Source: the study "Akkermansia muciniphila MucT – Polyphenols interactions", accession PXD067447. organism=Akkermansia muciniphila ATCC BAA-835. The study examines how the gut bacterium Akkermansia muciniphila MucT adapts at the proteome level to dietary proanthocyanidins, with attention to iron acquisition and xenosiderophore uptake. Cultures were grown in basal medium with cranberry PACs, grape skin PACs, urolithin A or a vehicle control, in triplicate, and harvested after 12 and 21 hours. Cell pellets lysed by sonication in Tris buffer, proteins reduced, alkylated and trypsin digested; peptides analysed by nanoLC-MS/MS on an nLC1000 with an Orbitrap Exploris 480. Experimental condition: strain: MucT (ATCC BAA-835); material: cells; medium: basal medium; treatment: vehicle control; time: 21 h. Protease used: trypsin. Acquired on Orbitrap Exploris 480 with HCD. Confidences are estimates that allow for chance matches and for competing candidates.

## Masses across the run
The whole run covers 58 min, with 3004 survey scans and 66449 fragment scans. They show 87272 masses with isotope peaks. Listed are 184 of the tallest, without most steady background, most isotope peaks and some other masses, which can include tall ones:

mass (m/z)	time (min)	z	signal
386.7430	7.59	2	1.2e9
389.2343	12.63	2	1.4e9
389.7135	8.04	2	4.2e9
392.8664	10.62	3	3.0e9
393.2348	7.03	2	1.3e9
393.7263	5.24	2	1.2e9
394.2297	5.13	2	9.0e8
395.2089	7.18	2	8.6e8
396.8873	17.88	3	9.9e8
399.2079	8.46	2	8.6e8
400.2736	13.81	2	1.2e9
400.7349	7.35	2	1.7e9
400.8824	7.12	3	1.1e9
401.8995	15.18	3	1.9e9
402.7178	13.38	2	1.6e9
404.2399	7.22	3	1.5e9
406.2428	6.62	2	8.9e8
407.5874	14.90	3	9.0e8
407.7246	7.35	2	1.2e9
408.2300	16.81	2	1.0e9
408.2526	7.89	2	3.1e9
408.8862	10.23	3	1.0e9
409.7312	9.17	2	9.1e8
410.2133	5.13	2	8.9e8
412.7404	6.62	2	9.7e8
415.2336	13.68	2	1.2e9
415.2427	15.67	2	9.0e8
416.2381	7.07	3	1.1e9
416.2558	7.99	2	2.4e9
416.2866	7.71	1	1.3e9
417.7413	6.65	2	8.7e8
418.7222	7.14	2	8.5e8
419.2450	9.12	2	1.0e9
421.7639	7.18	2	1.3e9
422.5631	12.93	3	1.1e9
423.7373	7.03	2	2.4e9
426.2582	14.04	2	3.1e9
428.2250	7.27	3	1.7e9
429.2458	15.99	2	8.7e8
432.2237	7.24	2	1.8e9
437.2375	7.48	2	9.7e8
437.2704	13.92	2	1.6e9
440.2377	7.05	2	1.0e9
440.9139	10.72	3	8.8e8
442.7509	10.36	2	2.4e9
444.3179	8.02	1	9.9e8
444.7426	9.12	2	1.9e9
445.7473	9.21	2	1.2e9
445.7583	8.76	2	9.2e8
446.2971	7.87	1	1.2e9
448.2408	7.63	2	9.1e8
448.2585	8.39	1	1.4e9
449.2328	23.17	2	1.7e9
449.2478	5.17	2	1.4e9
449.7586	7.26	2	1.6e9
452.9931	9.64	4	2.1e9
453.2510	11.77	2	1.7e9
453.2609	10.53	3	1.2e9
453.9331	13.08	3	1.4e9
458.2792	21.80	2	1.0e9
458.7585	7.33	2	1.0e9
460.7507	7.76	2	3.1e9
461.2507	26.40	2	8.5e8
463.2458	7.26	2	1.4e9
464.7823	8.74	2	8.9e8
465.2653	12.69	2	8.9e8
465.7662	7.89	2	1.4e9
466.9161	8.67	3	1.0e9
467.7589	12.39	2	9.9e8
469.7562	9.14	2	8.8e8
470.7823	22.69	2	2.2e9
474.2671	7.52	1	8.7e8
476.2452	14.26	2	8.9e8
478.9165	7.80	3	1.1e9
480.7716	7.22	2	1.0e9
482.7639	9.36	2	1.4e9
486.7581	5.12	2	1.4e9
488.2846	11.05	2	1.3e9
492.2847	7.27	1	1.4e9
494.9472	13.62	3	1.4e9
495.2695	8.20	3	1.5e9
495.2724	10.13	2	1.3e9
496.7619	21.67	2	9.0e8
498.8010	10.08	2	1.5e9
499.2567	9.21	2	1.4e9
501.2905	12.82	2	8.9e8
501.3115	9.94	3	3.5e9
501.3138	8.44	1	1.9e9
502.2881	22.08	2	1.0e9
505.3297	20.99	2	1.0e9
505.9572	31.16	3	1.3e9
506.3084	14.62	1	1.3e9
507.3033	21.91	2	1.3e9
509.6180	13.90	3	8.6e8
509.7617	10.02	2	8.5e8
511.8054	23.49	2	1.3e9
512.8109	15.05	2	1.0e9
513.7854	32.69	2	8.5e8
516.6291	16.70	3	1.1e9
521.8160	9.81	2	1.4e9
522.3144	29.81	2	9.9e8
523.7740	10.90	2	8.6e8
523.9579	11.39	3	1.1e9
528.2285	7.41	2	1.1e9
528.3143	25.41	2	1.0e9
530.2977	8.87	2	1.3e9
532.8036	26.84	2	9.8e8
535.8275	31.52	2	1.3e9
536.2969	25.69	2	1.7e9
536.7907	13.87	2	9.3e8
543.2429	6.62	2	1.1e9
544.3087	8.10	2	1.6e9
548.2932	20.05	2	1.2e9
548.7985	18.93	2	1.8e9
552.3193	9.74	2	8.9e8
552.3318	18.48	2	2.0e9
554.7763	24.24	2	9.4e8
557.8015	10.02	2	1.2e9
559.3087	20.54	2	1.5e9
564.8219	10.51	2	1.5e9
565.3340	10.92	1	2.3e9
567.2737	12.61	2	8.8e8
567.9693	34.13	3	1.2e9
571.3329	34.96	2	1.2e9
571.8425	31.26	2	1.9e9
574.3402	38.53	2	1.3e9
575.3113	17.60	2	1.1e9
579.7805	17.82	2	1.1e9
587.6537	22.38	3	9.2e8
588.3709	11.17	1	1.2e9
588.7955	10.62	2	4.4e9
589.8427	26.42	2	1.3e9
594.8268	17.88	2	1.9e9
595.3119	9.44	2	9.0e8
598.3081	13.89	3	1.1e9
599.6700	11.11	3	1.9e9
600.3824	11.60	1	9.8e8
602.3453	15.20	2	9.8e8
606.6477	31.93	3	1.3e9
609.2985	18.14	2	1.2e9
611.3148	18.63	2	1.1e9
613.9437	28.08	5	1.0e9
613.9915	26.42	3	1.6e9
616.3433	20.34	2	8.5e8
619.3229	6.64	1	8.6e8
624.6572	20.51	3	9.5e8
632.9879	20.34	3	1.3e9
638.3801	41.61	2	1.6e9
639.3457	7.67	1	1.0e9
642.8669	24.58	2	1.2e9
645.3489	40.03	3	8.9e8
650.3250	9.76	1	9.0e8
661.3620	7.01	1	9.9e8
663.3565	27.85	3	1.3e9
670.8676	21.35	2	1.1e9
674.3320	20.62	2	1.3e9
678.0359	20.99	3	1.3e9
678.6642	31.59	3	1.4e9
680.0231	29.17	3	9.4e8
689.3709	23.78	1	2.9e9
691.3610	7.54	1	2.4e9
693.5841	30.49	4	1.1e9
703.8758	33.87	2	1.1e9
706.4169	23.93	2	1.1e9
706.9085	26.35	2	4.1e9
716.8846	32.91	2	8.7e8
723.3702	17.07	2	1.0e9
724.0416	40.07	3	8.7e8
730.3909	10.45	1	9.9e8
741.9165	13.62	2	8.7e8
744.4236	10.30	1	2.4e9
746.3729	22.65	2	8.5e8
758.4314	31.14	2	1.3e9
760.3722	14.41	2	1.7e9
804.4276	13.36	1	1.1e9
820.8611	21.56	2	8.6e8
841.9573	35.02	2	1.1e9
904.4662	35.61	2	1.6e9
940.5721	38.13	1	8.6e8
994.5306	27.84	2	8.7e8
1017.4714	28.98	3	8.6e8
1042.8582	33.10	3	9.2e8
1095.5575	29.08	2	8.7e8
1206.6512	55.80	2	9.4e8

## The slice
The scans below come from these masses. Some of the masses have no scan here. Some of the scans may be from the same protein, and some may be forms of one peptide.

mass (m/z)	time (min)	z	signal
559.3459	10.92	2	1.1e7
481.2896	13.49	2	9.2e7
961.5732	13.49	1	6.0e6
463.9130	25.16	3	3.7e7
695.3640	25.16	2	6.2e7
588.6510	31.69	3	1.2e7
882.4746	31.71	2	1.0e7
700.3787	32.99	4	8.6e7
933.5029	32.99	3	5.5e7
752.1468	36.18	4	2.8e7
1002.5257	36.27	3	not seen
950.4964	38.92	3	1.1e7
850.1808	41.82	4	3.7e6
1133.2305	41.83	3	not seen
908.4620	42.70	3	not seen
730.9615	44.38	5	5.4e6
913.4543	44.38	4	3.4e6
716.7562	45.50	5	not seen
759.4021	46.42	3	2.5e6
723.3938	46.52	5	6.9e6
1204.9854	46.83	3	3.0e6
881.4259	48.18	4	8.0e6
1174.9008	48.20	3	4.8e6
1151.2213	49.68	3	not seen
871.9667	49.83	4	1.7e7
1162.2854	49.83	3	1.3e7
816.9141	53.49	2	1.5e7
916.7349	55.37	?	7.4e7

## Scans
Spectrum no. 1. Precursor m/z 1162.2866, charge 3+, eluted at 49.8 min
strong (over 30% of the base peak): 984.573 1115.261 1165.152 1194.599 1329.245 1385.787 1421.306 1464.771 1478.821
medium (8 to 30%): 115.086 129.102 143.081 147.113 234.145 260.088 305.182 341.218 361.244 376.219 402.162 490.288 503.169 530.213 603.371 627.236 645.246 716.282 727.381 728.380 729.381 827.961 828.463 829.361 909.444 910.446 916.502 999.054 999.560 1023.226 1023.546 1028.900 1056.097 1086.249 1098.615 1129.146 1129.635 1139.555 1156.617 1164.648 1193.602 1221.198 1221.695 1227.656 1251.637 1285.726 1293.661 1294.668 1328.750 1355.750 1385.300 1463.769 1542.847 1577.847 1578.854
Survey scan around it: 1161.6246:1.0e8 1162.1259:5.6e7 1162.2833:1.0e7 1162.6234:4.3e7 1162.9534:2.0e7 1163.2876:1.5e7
ID: AASGDQDALSQLAFIKVDWLKENPANVIETLK
Confidence in the match: 99%
Identified fragments: a2 at 115.086, y1-H2O at 129.102, b2 at 143.081, y1 at 147.113, internal SGD at 260.088, y3 at 361.244, b5 at 402.162, y4 at 490.288, b6 at 530.213, y5 at 603.371, b7-H2O at 627.236, b7 at 645.246, b8 at 716.282, y14++ at 827.961, y14++ isotope at 828.463, b9 at 829.361, y9 at 984.573, y17++ at 999.054, y17++ isotope at 999.560, y10 at 1098.615, y19++ at 1129.146, precursor-NH3+++ at 1156.617, y20++ at 1164.648, y20++ isotope at 1165.152, y21++ at 1221.198, y11 at 1227.656, y23++ at 1328.750, y12 at 1355.750

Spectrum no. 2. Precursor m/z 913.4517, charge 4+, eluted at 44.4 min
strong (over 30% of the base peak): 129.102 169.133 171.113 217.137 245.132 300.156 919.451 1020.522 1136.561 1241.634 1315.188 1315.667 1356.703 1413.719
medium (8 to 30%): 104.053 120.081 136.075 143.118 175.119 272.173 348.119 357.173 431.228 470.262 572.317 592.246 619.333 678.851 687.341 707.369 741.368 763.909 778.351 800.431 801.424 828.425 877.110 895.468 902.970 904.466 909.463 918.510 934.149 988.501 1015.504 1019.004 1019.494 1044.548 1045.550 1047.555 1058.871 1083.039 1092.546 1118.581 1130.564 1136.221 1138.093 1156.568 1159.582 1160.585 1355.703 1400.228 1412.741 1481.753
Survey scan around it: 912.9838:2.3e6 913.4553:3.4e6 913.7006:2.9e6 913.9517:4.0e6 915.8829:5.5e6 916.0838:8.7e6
ID: LMMTDPYGIFGIFKAQPMQPEHAEWLAAC(pam)RK
Confidence in the match: 70%
Other possibilities: something unlisted, probability 30%
Identified fragments: Imm-M at 104.053, Imm-F at 120.081, y1-H2O at 129.102, Imm-Y at 136.075, internal GI-CO at 143.118, internal GI at 171.113, a2 at 217.137, b2 at 245.132, internal PYGI at 431.228, b5 at 592.246, y5 at 619.333, y12++ at 741.368, y22+++ at 877.110, y7 at 918.510, y15++ at 919.451, y17++ at 1019.004, y26+++ at 1020.522, y8 at 1047.555, y27+++ at 1058.871, y18++ at 1083.039, y28+++ at 1092.546, y9 at 1118.581, y29+++ at 1136.221, y29+++ isotope at 1136.561, y19++ at 1156.568, y21++ at 1241.634, y22++ at 1315.188, y24++ at 1400.228, y12 at 1481.753

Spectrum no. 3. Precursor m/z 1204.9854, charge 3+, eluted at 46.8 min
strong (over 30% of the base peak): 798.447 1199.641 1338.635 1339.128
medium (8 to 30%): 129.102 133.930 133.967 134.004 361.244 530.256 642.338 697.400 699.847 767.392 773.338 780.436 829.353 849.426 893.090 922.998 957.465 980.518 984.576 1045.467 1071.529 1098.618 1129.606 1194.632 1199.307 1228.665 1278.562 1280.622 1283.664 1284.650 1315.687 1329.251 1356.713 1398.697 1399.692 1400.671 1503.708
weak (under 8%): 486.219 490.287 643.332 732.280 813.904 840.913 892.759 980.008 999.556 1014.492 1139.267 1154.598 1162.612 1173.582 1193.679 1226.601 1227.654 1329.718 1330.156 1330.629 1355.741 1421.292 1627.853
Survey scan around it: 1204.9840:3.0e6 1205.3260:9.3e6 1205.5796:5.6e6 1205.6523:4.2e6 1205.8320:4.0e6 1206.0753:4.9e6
Relative to scan 1, the neutral mass is about 128.10 Da heavier. Shared peaks include scan 1's y3, y4, y9, y10, y11 and y12. Moved by the same mass: scan 1's b5 to 530.256 (b6 here), b7 to 773.338 (b8 here), b9 to 957.465 (b10 here).
ID: KAASGDQDALSQLAFIKVDWLKENPANVIETLK
Confidence in the match: 90%
Identified fragments: y1-H2O at 129.102, y3 at 361.244, y4 at 490.287, b6 at 530.256, b13++ at 643.332, b8 at 773.338, b10 at 957.465, b19++ at 980.008, b19++ isotope at 980.518, y9 at 984.576, y10 at 1098.618, b21++ at 1129.606, precursor-NH3+++ at 1199.307, precursor-NH3+++ isotope at 1199.641, y11 at 1227.654, y11 isotope at 1228.665, y12 at 1355.741

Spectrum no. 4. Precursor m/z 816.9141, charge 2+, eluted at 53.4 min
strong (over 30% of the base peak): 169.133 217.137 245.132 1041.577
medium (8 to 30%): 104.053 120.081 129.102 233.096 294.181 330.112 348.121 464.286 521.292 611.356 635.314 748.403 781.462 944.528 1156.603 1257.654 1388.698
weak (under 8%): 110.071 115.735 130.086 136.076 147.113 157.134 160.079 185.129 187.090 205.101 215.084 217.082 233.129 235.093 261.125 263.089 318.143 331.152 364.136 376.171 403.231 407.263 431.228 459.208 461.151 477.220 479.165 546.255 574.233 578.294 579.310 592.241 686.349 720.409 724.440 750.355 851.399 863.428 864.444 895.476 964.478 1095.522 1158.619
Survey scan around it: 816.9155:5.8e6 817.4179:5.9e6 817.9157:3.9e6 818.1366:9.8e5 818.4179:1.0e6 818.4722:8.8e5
ID: LMMTDPYGIFGIFK
Confidence in the match: 99%
Identified fragments: Imm-M at 104.053, Imm-F at 120.081, y1-H2O at 129.102, y1-NH3 at 130.086, Imm-Y at 136.076, y1 at 147.113, internal MT-CO at 205.101, internal MT-H2O at 215.084, internal TD at 217.082, a2 at 217.137, internal MT at 233.096, internal PY-CO at 233.129, internal MM-CO at 235.093, b2 at 245.132, internal PY at 261.125, internal MM at 263.089, y2 at 294.181, internal PYG at 318.143, internal MTD-H2O at 330.112, internal MTD at 348.121, internal MMT at 364.136, b3 at 376.171, y3 at 407.263, internal PYGI at 431.228, b4-H2O at 459.208, y4 at 464.286, b4 at 477.220, internal MMTD at 479.165, y9++ at 521.292, b5-H2O at 574.233, internal PYGIF at 578.294, b5 at 592.241, y5 at 611.356, internal PYGIFG at 635.314, y6 at 724.440, y7 at 781.462, y8 at 944.528, y9 at 1041.577, y10 at 1156.603, y11 at 1257.654, y12 at 1388.698

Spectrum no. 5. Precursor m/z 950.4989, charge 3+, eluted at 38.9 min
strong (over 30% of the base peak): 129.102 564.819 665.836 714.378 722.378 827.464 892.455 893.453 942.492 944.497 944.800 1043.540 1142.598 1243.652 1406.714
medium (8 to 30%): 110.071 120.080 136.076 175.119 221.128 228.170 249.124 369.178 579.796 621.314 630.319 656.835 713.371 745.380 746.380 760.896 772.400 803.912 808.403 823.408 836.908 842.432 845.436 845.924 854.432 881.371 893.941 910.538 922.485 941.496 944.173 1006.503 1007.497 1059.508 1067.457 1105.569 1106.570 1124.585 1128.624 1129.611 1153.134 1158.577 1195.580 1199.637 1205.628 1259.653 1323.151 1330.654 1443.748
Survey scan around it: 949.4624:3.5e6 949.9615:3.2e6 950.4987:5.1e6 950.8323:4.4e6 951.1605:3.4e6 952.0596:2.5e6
ID: KLAEKGDMDAVTALYTVTDLPEAELR
Confidence in the match: 90%
Identified fragments: Imm-Y at 136.076, y1 at 175.119, b11++ at 579.796, b12-H2O++ at 621.314, b12++ at 630.319, b13-H2O++ at 656.835, b13++ at 665.836, b14-H2O++ at 713.371, y6 at 714.378, b14++ at 722.378, b15++ at 803.912, y7 at 827.464, b16-H2O++ at 845.436, b16-NH3++ at 845.924, b16++ at 854.432, y17-H2O++ at 922.485, y8 at 942.492, precursor-H2O+++ at 944.497, precursor-NH3+++ at 944.800, y9 at 1043.540, b10 at 1059.508, y10-H2O at 1124.585, y10 at 1142.598, b11 at 1158.577, y22-H2O++ at 1195.580, y11 at 1243.652, b13 at 1330.654, y12 at 1406.714, b14 at 1443.748

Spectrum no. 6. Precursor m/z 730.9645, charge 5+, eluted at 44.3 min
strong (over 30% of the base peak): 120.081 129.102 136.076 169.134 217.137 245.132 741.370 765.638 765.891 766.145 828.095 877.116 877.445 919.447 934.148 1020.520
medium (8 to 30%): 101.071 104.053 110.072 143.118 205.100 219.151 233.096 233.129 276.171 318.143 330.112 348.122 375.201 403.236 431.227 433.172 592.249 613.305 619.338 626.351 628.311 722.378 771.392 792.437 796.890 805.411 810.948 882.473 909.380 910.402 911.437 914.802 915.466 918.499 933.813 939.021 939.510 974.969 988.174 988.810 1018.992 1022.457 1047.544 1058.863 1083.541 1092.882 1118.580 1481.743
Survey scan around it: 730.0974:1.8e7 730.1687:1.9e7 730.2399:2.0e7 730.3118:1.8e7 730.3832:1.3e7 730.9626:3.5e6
ID: LMMTDPYGIFGIFKAQPMQPEHAEWLAAC(pam)RK
Confidence in the match: 70%
Other possibilities: something unlisted, probability 30%
Identified fragments: Imm-Q at 101.071, Imm-M at 104.053, Imm-H at 110.072, Imm-F at 120.081, y1-H2O at 129.102, Imm-Y at 136.076, internal MT-CO at 205.100, a2 at 217.137, internal MT at 233.096, b2 at 245.132, internal FK at 276.171, internal MTD-H2O at 330.112, internal MTD at 348.122, internal GIFG at 375.201, internal PYGI at 431.227, internal DPYG at 433.172, b5 at 592.249, y15+++ at 613.305, y5 at 619.338, y10++ at 628.311, y12++ at 741.370, y19+++ at 771.392, y13-NH3++ at 796.890, y13++ at 805.411, y21+++ at 828.095, y22+++ at 877.116, y22+++ isotope at 877.445, b8 at 909.380, y23+++ at 914.802, y7 at 918.499, y15++ at 919.447, y24+++ at 933.813, y24+++ isotope at 934.148, y16-NH3++ at 974.969, y25+++ at 988.174, y17++ at 1018.992, y26+++ at 1020.520, b9 at 1022.457, y8 at 1047.544, b28+++ at 1058.863, y9 at 1118.580, y12 at 1481.743

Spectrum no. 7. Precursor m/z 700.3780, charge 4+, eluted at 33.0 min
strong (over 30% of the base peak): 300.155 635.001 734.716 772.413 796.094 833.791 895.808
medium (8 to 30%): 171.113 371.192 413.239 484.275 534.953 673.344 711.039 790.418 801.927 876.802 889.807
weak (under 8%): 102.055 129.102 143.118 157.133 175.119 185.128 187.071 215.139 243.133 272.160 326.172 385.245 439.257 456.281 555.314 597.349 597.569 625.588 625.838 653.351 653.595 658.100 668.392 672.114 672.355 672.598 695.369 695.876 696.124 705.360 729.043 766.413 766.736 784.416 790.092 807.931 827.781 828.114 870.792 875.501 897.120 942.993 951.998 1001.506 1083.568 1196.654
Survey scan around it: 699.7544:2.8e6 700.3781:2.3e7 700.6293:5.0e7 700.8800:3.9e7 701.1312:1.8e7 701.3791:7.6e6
ID: IGELALALDGKDGRGWRDTAIQSLSR
Confidence in the match: 99%
Identified fragments: Imm-E at 102.055, a2 at 143.118, internal LA-CO at 157.133, b2 at 171.113, y1 at 175.119, internal LA at 185.128, internal GE at 187.071, internal EL-CO at 215.139, internal EL at 243.133, a3 at 272.160, b3 at 300.155, internal GELA at 371.192, a4 at 385.245, b4 at 413.239, a5 at 456.281, b5 at 484.275, y14+++ at 534.953, y23++++ at 625.588, y23++++ isotope at 625.838, y17+++ at 635.001, b7 at 668.392, y18+++ at 673.344, y12++ at 695.369, precursor-H2O++++ at 695.876, precursor-NH3++++ at 696.124, y19+++ at 711.039, y20+++ at 734.716, y21+++ at 772.413, y22+++ at 796.094, y14++ at 801.927, y23+++ at 833.791, y8 at 875.501, y24+++ at 876.802, y25+++ at 895.808, y17-H2O++ at 942.993, y17++ at 951.998, b12 at 1196.654

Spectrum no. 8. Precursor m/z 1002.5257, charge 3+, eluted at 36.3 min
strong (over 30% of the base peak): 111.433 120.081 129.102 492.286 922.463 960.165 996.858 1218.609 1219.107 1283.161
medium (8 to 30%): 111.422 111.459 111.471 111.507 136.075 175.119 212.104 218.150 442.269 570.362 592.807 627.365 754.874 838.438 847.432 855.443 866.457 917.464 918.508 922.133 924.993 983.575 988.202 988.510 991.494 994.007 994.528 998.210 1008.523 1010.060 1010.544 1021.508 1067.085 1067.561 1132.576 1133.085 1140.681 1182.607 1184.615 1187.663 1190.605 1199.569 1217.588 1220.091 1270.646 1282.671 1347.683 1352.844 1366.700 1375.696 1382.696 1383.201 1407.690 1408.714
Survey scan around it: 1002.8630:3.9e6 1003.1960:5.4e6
ID: KLAEKGDMDAVTALYTVTDLPEAELRR
Confidence in the match: 90%
Identified fragments: Imm-Y at 136.075, y1 at 175.119, b4 at 442.269, y8++ at 492.286, b5 at 570.362, y5-NH3 at 627.365, y14++ at 838.438, b8-H2O at 855.443, y25+++ at 922.133, y8 at 983.575, precursor-NH3+++ at 996.858, y20++ at 1132.576, y20++ isotope at 1133.085, y10-NH3 at 1182.607, y22++ at 1218.609, y23++ at 1282.671, y25++ at 1382.696, y25++ isotope at 1383.201, b26-NH3++ at 1407.690

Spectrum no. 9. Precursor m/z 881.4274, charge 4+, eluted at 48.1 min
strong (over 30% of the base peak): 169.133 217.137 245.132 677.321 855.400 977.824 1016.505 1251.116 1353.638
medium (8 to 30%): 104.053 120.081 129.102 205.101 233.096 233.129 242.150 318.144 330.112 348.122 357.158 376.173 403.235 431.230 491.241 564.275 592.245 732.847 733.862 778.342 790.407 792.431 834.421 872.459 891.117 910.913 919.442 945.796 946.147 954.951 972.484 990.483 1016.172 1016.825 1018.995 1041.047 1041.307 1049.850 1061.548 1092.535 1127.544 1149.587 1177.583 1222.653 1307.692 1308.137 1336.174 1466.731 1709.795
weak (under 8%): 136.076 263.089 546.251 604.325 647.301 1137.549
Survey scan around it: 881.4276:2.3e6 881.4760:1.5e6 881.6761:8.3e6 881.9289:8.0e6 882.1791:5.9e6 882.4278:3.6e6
Relative to scan 4, the neutral mass is about 1889.87 Da heavier. The peaks in common include that scan's b2, b3 and b5.
ID: LMMTDPYGIFGIFKAQPMQPEHAEWLAAC(pam)R
Confidence in the match: 70%
Other possibilities: something unlisted, probability 30%
Identified fragments: Imm-M at 104.053, Imm-F at 120.081, Imm-Y at 136.076, internal MT-CO at 205.101, a2 at 217.137, internal MT at 233.096, b2 at 245.132, internal MM at 263.089, internal PYG at 318.144, internal MTD-H2O at 330.112, internal MTD at 348.122, internal QPM at 357.158, b3 at 376.173, internal PYGI at 431.230, y4 at 491.241, y9++ at 564.275, b5 at 592.245, y5 at 604.325, y11++ at 677.321, y12-NH3++ at 732.847, y6 at 790.407, y21+++ at 834.421, y14++ at 855.400, y23+++ at 891.117, y15-NH3++ at 910.913, y7 at 919.442, y16++ at 954.951, y8-H2O at 972.484, y25+++ at 977.824, y8 at 990.483, y26+++ at 1016.172, y26+++ isotope at 1016.505, y17++ at 1018.995, y27+++ at 1049.850, y18++ at 1092.535, y9 at 1127.544, y20++ at 1177.583, y21++ at 1251.116, y23++ at 1336.174, y11 at 1353.638, y14 at 1709.795

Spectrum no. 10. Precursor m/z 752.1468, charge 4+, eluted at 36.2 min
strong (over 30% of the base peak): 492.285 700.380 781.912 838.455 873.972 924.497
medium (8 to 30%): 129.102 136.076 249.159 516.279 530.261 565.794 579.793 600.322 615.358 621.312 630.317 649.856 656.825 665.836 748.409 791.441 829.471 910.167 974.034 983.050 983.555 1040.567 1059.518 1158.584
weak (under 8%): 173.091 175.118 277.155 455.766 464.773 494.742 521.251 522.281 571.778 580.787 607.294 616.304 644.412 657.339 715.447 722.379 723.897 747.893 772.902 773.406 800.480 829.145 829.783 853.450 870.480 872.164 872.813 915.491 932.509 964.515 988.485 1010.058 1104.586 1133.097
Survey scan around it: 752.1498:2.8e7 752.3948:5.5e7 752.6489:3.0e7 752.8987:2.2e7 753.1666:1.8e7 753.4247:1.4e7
Same neutral mass as scan 8, at another charge and at about the same time. Recurring here: scan 8's y1, y8, y8++ and y14++.
ID: KLAEKGDMDAVTALYTVTDLPEAELRR
Confidence in the match: 90%
Identified fragments: Imm-Y at 136.076, internal TA at 173.091, y1 at 175.118, internal LY-CO at 249.159, internal LY at 277.155, y8++ at 492.285, b9++ at 494.742, b10-H2O++ at 521.251, b10++ at 530.261, b11++ at 579.793, y10++ at 600.322, b12-H2O++ at 621.312, b12++ at 630.317, y11++ at 649.856, b13++ at 665.836, y12++ at 700.380, b14++ at 722.379, precursor-NH3++++ at 747.893, y13-H2O++ at 772.902, y13-NH3++ at 773.406, y13++ at 781.912, y14++ at 838.455, y7-NH3 at 853.450, y7 at 870.480, y15++ at 873.972, y16-H2O++ at 915.491, y16++ at 924.497, y17++ at 974.034, y8 at 983.555, b9 at 988.485, b10 at 1059.518, b11 at 1158.584

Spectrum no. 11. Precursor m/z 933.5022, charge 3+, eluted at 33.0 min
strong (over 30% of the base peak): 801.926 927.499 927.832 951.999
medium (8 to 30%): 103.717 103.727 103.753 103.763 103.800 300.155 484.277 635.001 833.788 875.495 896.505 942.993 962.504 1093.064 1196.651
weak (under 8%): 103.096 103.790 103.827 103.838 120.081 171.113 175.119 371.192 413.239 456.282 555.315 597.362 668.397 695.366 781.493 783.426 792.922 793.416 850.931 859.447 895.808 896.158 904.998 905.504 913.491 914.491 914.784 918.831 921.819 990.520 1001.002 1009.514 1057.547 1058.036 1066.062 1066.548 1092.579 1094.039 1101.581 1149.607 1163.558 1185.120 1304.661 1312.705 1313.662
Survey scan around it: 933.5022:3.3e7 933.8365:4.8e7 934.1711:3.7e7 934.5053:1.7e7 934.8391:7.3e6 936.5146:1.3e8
Same neutral mass as scan 7, at another charge and at about the same time. The peaks in common include scan 7's b12, y1, y8, y12++, y14++, y17++, y23+++ and y25+++.
ID: IGELALALDGKDGRGWRDTAIQSLSR
Confidence in the match: 99%
Identified fragments: b2 at 171.113, y1 at 175.119, b3 at 300.155, internal GELA at 371.192, b4 at 413.239, a5 at 456.282, b5 at 484.277, b6 at 597.362, b7 at 668.397, y12++ at 695.366, y14-H2O++ at 792.922, y14-NH3++ at 793.416, y14++ at 801.926, y23+++ at 833.788, y15-NH3++ at 850.931, y15++ at 859.447, y8 at 875.495, y25+++ at 895.808, b9 at 896.505, b17++ at 904.998, b17++ isotope at 905.504, y16-H2O++ at 914.491, precursor-H2O+++ at 927.499, precursor-NH3+++ at 927.832, y17-H2O++ at 942.993, y17++ at 951.999, b18++ at 962.504, y9 at 990.520, y18-NH3++ at 1001.002, y18++ at 1009.514, y19-NH3++ at 1057.547, y19++ at 1066.062, y20-NH3++ at 1093.064, y20++ at 1101.581, y21-NH3++ at 1149.607, y22-NH3++ at 1185.120, b12 at 1196.651, b25++ at 1312.705

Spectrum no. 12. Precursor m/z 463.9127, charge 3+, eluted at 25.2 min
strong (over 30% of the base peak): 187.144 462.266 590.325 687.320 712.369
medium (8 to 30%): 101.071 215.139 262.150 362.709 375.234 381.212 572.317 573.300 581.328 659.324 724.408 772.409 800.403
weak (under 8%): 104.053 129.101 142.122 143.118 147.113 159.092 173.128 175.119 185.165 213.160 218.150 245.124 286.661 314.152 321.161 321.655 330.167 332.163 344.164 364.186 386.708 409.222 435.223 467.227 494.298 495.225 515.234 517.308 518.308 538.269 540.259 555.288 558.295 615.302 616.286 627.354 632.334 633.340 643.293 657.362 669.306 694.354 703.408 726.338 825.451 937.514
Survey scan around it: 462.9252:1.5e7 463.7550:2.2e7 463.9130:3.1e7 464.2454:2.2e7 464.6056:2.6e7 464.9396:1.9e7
ID: GWRDTAIQSLSR
Confidence in the match: 99%
Identified fragments: Imm-Q at 101.071, Imm-W at 159.092, y1 at 175.119, y2-NH3 at 245.124, y2 at 262.150, y5-H2O++ at 286.661, b6++ at 344.164, y3 at 375.234, y4 at 462.266, b4 at 515.234, y5-H2O at 572.317, y5-NH3 at 573.300, y5 at 590.325, b5 at 616.286, a6 at 659.324, b6-H2O at 669.306, b6 at 687.320, y6 at 703.408, a7 at 772.409, b7 at 800.403
Further peaks fit a co-eluting peptide: TIMSLYAK, 2+, precursor 463.76. Ions: y1 at 147.113, b2 at 215.139, y2 at 218.150, y3 at 381.212, y4 at 494.298, y5 at 581.328, y6 at 712.369, y7 at 825.451

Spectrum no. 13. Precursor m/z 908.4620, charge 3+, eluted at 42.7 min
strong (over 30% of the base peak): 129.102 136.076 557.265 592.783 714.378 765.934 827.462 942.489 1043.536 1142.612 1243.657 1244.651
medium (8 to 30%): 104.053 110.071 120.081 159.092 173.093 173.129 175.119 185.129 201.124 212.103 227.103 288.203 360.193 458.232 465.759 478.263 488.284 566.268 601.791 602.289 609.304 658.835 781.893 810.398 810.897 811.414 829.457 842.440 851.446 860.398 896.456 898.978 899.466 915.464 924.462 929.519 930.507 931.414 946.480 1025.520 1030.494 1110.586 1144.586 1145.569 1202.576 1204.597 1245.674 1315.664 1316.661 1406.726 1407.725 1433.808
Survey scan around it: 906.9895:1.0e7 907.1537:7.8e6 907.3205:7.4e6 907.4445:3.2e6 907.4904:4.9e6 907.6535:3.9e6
ID: LAEKGDMDAVTALYTVTDLPEAELR at M+2
Confidence in the match: 99%
Identified fragments: Imm-M at 104.053, Imm-Y at 136.076, internal TA at 173.093, internal VT-CO at 173.129, y1 at 175.119, b2 at 185.129, internal VT at 201.124, internal PE at 227.103, y2 at 288.203, y4 at 488.284, b11-H2O++ at 557.265, b11++ at 566.268, b12-H2O++ at 592.783, b12++ at 601.791, b12++ isotope at 602.289, y6 at 714.378, y7 at 827.462, b8 at 860.398, b9 at 931.414, y8 at 942.489, y9-H2O at 1025.520, b10 at 1030.494, y9 at 1043.536, y10 at 1142.612, b12 at 1202.576, y22++ at 1204.597, y11 at 1243.657, y11 isotope at 1244.651, b13 at 1315.664, b13 isotope at 1316.661, y12 at 1406.726, y12 isotope at 1407.725

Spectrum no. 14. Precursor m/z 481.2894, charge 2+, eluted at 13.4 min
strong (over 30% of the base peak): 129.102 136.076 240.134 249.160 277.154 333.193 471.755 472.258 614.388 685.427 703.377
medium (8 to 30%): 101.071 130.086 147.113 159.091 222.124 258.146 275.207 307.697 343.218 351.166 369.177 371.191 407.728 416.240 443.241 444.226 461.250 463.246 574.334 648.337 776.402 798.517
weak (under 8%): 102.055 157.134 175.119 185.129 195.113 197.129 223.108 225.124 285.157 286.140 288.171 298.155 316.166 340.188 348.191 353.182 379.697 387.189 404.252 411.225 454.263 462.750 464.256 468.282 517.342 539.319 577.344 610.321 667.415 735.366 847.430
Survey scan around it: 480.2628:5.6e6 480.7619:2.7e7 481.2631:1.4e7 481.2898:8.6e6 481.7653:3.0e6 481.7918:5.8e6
ID: YLAPLEKK
Confidence in the match: 99%
Identified fragments: Imm-E at 102.055, y1-H2O at 129.102, y1-NH3 at 130.086, Imm-Y at 136.076, y1 at 147.113, a2 at 249.160, y2 at 275.207, b2 at 277.154, y5++ at 307.697, internal PLE at 340.188, y6++ at 343.218, b3 at 348.191, y3 at 404.252, internal APLE at 411.225, internal PLEK at 468.282, y4 at 517.342, y5 at 614.388, y6-H2O at 667.415, y6 at 685.427, y7 at 798.517
Further peaks fit a co-eluting peptide: EKEIQWK, 2+, precursor 480.76. Ions: b2 at 258.146, y2 at 333.193, b3 at 387.189, y3 at 461.250, y4 at 574.334, y5 at 703.377

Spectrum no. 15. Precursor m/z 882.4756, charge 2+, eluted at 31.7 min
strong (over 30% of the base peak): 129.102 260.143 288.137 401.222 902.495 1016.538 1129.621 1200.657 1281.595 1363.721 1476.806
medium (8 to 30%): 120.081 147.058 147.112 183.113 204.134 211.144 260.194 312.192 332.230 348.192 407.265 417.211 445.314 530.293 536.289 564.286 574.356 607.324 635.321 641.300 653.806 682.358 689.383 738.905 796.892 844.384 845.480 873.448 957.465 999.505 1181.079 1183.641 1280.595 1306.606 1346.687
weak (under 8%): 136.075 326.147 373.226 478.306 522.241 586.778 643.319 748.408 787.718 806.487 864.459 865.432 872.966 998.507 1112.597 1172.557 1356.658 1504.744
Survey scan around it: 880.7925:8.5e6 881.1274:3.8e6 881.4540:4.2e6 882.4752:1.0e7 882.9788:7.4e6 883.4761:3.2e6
ID: KAASGDQDALSQLAFIK at M+1
Confidence in the match: 85%
Other possibilities: something unlisted, probability 15%
Identified fragments: Imm-F at 120.081, y1-H2O at 129.102, y1 at 147.112, b2-NH3 at 183.113, y2 at 260.194, y3 at 407.265, y4 at 478.306, y5-NH3 at 574.356, b12++ at 586.778, b7-NH3 at 641.300, b13++ at 643.319, y7 at 806.487, b9 at 844.384, precursor-H2O++ at 872.966, precursor-NH3++ at 873.448, b10 at 957.465, b12 at 1172.557, b14 at 1356.658

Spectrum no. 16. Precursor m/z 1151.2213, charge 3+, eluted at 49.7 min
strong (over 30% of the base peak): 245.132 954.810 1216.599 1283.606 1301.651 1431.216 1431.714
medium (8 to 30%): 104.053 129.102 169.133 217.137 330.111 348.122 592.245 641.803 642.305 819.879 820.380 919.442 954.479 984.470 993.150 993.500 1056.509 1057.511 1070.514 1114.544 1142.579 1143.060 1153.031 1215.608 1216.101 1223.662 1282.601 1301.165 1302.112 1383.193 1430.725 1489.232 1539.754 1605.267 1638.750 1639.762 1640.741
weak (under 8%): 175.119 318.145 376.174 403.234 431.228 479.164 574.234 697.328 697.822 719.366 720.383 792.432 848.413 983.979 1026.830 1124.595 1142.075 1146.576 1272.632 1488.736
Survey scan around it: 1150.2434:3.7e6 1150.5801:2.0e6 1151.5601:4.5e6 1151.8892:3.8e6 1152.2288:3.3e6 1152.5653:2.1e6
Compared with scan 4, this peptide measures about 1818.83 Da heavier. Recurring here: scan 4's b2, b3 and b5. Shifted by that mass, divided by the ion's charge: scan 4's y9++ to 1430.725 (y25++ here).
ID: LMMTDPYGIFGIFKAQPMQPEHAEWLAACR
Confidence in the match: 90%
Identified fragments: Imm-M at 104.053, y1 at 175.119, a2 at 217.137, b2 at 245.132, internal PYG at 318.145, internal MTD-H2O at 330.111, internal MTD at 348.122, b3 at 376.174, internal PYGI at 431.228, internal MMTD at 479.164, b5-H2O at 574.234, b5 at 592.245, y11++ at 641.803, y11++ isotope at 642.305, y12-NH3++ at 697.328, y6 at 719.366, y14++ at 819.879, y14++ isotope at 820.380, y7 at 848.413, y8 at 919.442, y9 at 1056.509, y20++ at 1142.075, y21++ at 1215.608, y21++ isotope at 1216.101, y21++ 2nd isotope at 1216.599, y11 at 1282.601, y11 isotope at 1283.606, y25++ at 1430.725, y14 at 1638.750, y14 isotope at 1639.762

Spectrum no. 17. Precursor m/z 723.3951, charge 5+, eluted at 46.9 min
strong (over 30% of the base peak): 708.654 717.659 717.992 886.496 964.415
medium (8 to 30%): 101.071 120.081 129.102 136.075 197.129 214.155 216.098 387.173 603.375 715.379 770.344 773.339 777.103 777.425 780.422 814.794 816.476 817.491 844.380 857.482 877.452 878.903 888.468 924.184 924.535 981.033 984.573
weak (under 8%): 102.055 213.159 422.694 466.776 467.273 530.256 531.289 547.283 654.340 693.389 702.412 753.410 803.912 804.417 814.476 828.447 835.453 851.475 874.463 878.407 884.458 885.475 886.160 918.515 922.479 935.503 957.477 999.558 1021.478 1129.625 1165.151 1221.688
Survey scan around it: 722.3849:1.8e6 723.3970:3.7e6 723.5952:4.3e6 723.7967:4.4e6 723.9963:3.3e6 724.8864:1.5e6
Same neutral mass as scan 3, at another charge and at about the same time. Recurring here: that scan's b6, b8, b10 and y9.
ID: KAASGDQDALSQLAFIKVDWLKENPANVIETLK
Confidence in the match: 90%
Identified fragments: Imm-Q at 101.071, Imm-E at 102.055, Imm-F at 120.081, y1-H2O at 129.102, b8++ at 387.173, b9++ at 422.694, b6 at 530.256, y5 at 603.375, b21+++ at 753.410, b8 at 773.339, y21+++ at 814.476, y7 at 816.476, b9 at 844.380, y15++ at 885.475, y23+++ at 886.160, b10 at 957.477, y9 at 984.573

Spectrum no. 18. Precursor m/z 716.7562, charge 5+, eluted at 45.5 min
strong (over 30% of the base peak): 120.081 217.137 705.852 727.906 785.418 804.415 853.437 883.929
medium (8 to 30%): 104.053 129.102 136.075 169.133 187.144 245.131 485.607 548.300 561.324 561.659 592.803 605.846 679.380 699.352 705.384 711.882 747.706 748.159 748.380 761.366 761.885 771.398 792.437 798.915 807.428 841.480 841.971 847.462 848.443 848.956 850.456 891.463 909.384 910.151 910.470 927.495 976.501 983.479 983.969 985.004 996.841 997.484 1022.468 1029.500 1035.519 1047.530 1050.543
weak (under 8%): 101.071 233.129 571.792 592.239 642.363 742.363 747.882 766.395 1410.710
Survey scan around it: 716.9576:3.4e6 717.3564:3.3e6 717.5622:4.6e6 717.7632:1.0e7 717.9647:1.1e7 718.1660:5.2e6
Against scan 16, this peptide measures about 128.10 Da heavier. Shared peaks include that scan's b2 and b5. Shifted by that mass, divided by the ion's charge: scan 16's y6 to 847.462 (y7 here), y7 to 976.501 (y8 here), y8 to 1047.530 (y9 here), y11 to 1410.710 (y12 here), y11++ to 705.852 (y12++ here).
ID: LMMTDPYGIFGIFKAQPMQPEHAEWLAACRK
Confidence in the match: 99%
Identified fragments: Imm-Q at 101.071, Imm-M at 104.053, Imm-F at 120.081, y1-H2O at 129.102, Imm-Y at 136.075, a2 at 217.137, b2 at 245.131, y5 at 548.300, b5 at 592.239, y10++ at 592.803, y12++ at 705.852, y19+++ at 747.706, y13-NH3++ at 761.366, b14-H2O++ at 798.915, y21+++ at 804.415, y7 at 847.462, y22+++ at 853.437, y15++ at 883.929, b8 at 909.384, y24+++ at 910.151, y8 at 976.501, y17++ at 983.479, y26+++ at 996.841, b9 at 1022.468, y9 at 1047.530, y12 at 1410.710

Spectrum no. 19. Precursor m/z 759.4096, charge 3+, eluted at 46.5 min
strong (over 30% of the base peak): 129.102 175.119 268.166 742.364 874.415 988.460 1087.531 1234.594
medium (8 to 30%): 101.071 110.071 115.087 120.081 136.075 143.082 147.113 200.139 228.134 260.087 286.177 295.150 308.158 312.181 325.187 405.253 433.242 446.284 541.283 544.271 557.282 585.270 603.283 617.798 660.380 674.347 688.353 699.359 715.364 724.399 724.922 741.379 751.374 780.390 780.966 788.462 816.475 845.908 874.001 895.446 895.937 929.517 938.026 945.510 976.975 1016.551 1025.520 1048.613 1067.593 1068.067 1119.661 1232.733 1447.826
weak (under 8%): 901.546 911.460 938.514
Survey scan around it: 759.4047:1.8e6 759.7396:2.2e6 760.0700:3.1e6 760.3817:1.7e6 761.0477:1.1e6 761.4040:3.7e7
ID: AASGDQDALSQLAFIKVDWLK
Confidence in the match: 90%
Identified fragments: Imm-Q at 101.071, a2 at 115.087, Imm-F at 120.081, y1-H2O at 129.102, b2 at 143.082, y1 at 147.113, internal SGD at 260.087, y3 at 446.284, y4-NH3 at 544.271, y5 at 660.380, y13++ at 780.966, y6 at 788.462, y14++ at 816.475, y15++ at 874.001, y7 at 901.546, y16-NH3++ at 929.517, y16++ at 938.026, y8 at 1048.613, y9 at 1119.661, y10 at 1232.733, y12 at 1447.826

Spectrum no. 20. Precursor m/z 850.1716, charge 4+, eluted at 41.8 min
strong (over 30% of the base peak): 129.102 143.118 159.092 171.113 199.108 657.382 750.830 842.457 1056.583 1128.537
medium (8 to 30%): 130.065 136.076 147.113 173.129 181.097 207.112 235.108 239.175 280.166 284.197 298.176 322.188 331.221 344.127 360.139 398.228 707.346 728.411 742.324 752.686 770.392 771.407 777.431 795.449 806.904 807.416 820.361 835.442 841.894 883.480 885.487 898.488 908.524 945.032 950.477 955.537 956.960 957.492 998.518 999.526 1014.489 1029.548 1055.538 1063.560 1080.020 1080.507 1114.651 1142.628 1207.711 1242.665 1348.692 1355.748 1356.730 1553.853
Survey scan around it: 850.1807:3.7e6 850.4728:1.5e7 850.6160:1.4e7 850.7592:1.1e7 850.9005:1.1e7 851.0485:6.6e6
ID: YAPVRNLSQLPMDGGWTYGEVLDKAAAGDFR
Confidence in the match: 90%
Identified fragments: Imm-Y at 136.076, Imm-W at 159.092, a2 at 207.112, b2 at 235.108, y2 at 322.188, internal PMD at 344.127, y7 at 707.346, y21+++ at 752.686, y15++ at 806.904, y8 at 835.442, b8-H2O at 883.480, y9 at 950.477, y18++ at 956.960, y19++ at 1014.489, b9 at 1029.548, y10 at 1063.560, y21++ at 1128.537, b10 at 1142.628, y13 at 1348.692

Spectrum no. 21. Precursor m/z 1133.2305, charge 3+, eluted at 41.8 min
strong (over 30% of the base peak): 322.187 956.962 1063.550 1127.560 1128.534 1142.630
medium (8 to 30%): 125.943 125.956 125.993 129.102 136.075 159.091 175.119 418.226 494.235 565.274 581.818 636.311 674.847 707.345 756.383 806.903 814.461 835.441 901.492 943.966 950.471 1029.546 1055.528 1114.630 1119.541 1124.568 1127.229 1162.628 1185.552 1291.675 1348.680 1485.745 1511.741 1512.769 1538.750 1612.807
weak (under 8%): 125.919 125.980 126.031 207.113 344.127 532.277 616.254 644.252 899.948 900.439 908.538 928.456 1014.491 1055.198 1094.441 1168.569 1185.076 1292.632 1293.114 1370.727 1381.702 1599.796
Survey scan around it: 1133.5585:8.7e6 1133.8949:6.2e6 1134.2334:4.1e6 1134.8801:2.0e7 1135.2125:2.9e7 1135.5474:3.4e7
Same neutral mass as scan 20, in a different charge state and at about the same time. The peaks in common include scan 20's y8, y9, y10, y13, y15++, y18++, y19++ and y21++.
ID: YAPVRNLSQLPMDGGWTYGEVLDKAAAGDFR
Confidence in the match: 99%
Identified fragments: Imm-Y at 136.075, Imm-W at 159.091, y1 at 175.119, a2 at 207.113, y2 at 322.187, internal PMD at 344.127, y8++ at 418.226, y4 at 494.235, y10++ at 532.277, y5 at 565.274, y11++ at 581.818, y6 at 636.311, internal PMDGGW at 644.252, y13++ at 674.847, y7 at 707.345, y14++ at 756.383, y15++ at 806.903, b7 at 814.461, y8 at 835.441, y16++ at 899.948, b8 at 901.492, y17++ at 928.456, b17++ at 943.966, y9 at 950.471, y18++ at 956.962, y19++ at 1014.491, b9 at 1029.546, y29+++ at 1055.198, y29+++ isotope at 1055.528, y10 at 1063.550, precursor-H2O+++ at 1127.229, precursor-NH3+++ at 1127.560, y21++ at 1128.534, b10 at 1142.630, y11 at 1162.628, y22++ at 1185.076, y12 at 1291.675, y24++ at 1292.632, y13 at 1348.680, b12 at 1370.727, b25++ at 1381.702, b13 at 1485.745, y14 at 1511.741, b29++ at 1538.750, b15 at 1599.796, y15 at 1612.807

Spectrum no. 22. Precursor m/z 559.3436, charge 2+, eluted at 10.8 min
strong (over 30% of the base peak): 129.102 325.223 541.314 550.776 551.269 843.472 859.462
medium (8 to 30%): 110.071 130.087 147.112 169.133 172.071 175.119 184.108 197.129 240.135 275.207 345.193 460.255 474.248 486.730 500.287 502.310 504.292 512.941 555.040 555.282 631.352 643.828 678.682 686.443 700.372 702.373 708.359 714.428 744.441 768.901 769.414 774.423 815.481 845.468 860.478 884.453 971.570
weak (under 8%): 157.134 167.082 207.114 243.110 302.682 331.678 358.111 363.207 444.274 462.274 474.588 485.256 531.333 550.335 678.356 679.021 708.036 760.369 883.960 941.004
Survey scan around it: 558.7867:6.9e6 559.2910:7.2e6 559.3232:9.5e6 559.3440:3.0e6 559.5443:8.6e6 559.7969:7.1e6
Compared with scan 14, this peptide measures about 156.11 Da heavier. The peaks in common include scan 14's y1 and y2. Shifted by that mass: scan 14's b3 to 504.292 (b4 here).
ID: RYLAPLEKK
Confidence in the match: 90%
Identified fragments: y1-H2O at 129.102, y1-NH3 at 130.087, y1 at 147.112, y2 at 275.207, b4 at 504.292, precursor-H2O++ at 550.335, b6 at 714.428, a7 at 815.481, b7 at 843.472, b8 at 971.570

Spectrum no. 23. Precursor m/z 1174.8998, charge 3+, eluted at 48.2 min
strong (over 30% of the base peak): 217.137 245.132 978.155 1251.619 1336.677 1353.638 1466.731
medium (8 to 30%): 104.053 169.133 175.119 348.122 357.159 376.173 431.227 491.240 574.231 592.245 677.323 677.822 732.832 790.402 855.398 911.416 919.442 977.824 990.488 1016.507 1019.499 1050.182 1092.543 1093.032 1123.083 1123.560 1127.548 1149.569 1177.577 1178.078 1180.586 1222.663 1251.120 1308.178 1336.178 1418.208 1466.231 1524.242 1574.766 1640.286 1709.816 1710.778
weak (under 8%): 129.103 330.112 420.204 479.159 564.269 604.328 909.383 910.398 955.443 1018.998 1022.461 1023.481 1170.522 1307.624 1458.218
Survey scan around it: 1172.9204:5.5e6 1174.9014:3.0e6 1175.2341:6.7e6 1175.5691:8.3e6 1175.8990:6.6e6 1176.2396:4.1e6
Relative to scan 16, the neutral mass is about 71.04 Da heavier. Shared peaks include that scan's b2, b3, b5 and y1. Shifted by that mass: that scan's y6 to 790.402, y7 to 919.442, y8 to 990.488, y9 to 1127.548, y11 to 1353.638.
ID: LMMTDPYGIFGIFKAQPMQPEHAEWLAAC(pam)R
Confidence in the match: 75%
Other possibilities: something unlisted, probability 25%
Identified fragments: Imm-M at 104.053, y1 at 175.119, a2 at 217.137, b2 at 245.132, internal MTD-H2O at 330.112, internal MTD at 348.122, internal QPM at 357.159, b3 at 376.173, y3 at 420.204, internal PYGI at 431.227, y4 at 491.240, y9++ at 564.269, b5-H2O at 574.231, b5 at 592.245, y5 at 604.328, y11++ at 677.323, y11++ isotope at 677.822, y12-NH3++ at 732.832, y6 at 790.402, y14++ at 855.398, b8 at 909.383, y7 at 919.442, y8 at 990.488, y17++ at 1018.998, y17++ isotope at 1019.499, b9 at 1022.461, y18++ at 1092.543, y9 at 1127.548, y20++ at 1177.577, y20++ isotope at 1178.078, y21++ at 1251.120, y21++ isotope at 1251.619, y23++ at 1336.178, y23++ isotope at 1336.677, y11 at 1353.638, y25++ at 1466.231, y14 at 1709.816

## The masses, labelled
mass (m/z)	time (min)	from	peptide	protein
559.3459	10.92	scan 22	RYLAPLEKK	Sel1 domain protein repeat-containing protein (B2UPU2)
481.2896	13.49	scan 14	YLAPLEKK	Sel1 domain protein repeat-containing protein (B2UPU2)
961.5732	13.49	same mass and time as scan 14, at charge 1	YLAPLEKK	Sel1 domain protein repeat-containing protein (B2UPU2)
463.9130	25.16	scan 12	GWRDTAIQSLSR	Sel1 domain protein repeat-containing protein (B2UPU2)
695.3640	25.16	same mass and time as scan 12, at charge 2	GWRDTAIQSLSR	Sel1 domain protein repeat-containing protein (B2UPU2)
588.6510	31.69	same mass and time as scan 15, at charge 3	KAASGDQDALSQLAFIK at M+1	Sel1 domain protein repeat-containing protein (B2UPU2)
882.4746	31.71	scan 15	KAASGDQDALSQLAFIK at M+1	Sel1 domain protein repeat-containing protein (B2UPU2)
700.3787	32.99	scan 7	IGELALALDGKDGRGWRDTAIQSLSR	Sel1 domain protein repeat-containing protein (B2UPU2)
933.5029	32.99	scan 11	IGELALALDGKDGRGWRDTAIQSLSR	Sel1 domain protein repeat-containing protein (B2UPU2)
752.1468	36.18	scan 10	KLAEKGDMDAVTALYTVTDLPEAELRR	Sel1 domain protein repeat-containing protein (B2UPU2)
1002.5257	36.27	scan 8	KLAEKGDMDAVTALYTVTDLPEAELRR	Sel1 domain protein repeat-containing protein (B2UPU2)
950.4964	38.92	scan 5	KLAEKGDMDAVTALYTVTDLPEAELR	Sel1 domain protein repeat-containing protein (B2UPU2)
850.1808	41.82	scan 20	YAPVRNLSQLPMDGGWTYGEVLDKAAAGDFR	Sel1 domain protein repeat-containing protein (B2UPU2)
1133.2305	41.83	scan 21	YAPVRNLSQLPMDGGWTYGEVLDKAAAGDFR	Sel1 domain protein repeat-containing protein (B2UPU2)
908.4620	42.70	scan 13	LAEKGDMDAVTALYTVTDLPEAELR at M+2	Sel1 domain protein repeat-containing protein (B2UPU2)
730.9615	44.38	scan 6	LMMTDPYGIFGIFKAQPMQPEHAEWLAAC(pam)RK (uncertain)	Sel1 domain protein repeat-containing protein (B2UPU2), if the peptide is right
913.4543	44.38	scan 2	LMMTDPYGIFGIFKAQPMQPEHAEWLAAC(pam)RK (uncertain)	Sel1 domain protein repeat-containing protein (B2UPU2), if the peptide is right
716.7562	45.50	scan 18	LMMTDPYGIFGIFKAQPMQPEHAEWLAACRK	Sel1 domain protein repeat-containing protein (B2UPU2)
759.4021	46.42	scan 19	AASGDQDALSQLAFIKVDWLK	Sel1 domain protein repeat-containing protein (B2UPU2)
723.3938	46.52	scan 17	KAASGDQDALSQLAFIKVDWLKENPANVIETLK	Sel1 domain protein repeat-containing protein (B2UPU2)
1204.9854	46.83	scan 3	KAASGDQDALSQLAFIKVDWLKENPANVIETLK	Sel1 domain protein repeat-containing protein (B2UPU2)
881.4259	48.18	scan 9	LMMTDPYGIFGIFKAQPMQPEHAEWLAAC(pam)R (uncertain)	Sel1 domain protein repeat-containing protein (B2UPU2), if the peptide is right
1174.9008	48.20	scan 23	LMMTDPYGIFGIFKAQPMQPEHAEWLAAC(pam)R (uncertain)	Sel1 domain protein repeat-containing protein (B2UPU2), if the peptide is right
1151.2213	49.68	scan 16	LMMTDPYGIFGIFKAQPMQPEHAEWLAACR	Sel1 domain protein repeat-containing protein (B2UPU2)
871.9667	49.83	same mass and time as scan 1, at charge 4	AASGDQDALSQLAFIKVDWLKENPANVIETLK	Sel1 domain protein repeat-containing protein (B2UPU2)
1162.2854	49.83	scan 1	AASGDQDALSQLAFIKVDWLKENPANVIETLK	Sel1 domain protein repeat-containing protein (B2UPU2)
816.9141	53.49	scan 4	LMMTDPYGIFGIFK	Sel1 domain protein repeat-containing protein (B2UPU2)
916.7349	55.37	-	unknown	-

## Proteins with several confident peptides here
- Scans 1, 3, 4, 5, 7, 8, 10, 11, 12, 13, 14, 15, 16, 17, 18, 19, 20, 21 and 22: 15 peptides of Sel1 domain protein repeat-containing protein (Amuc_2163, B2UPU2). These scans cover residues 35-65, 111-207 and 221-246 of its 920 residues. Scans 2, 6, 9 and 23 may belong here too.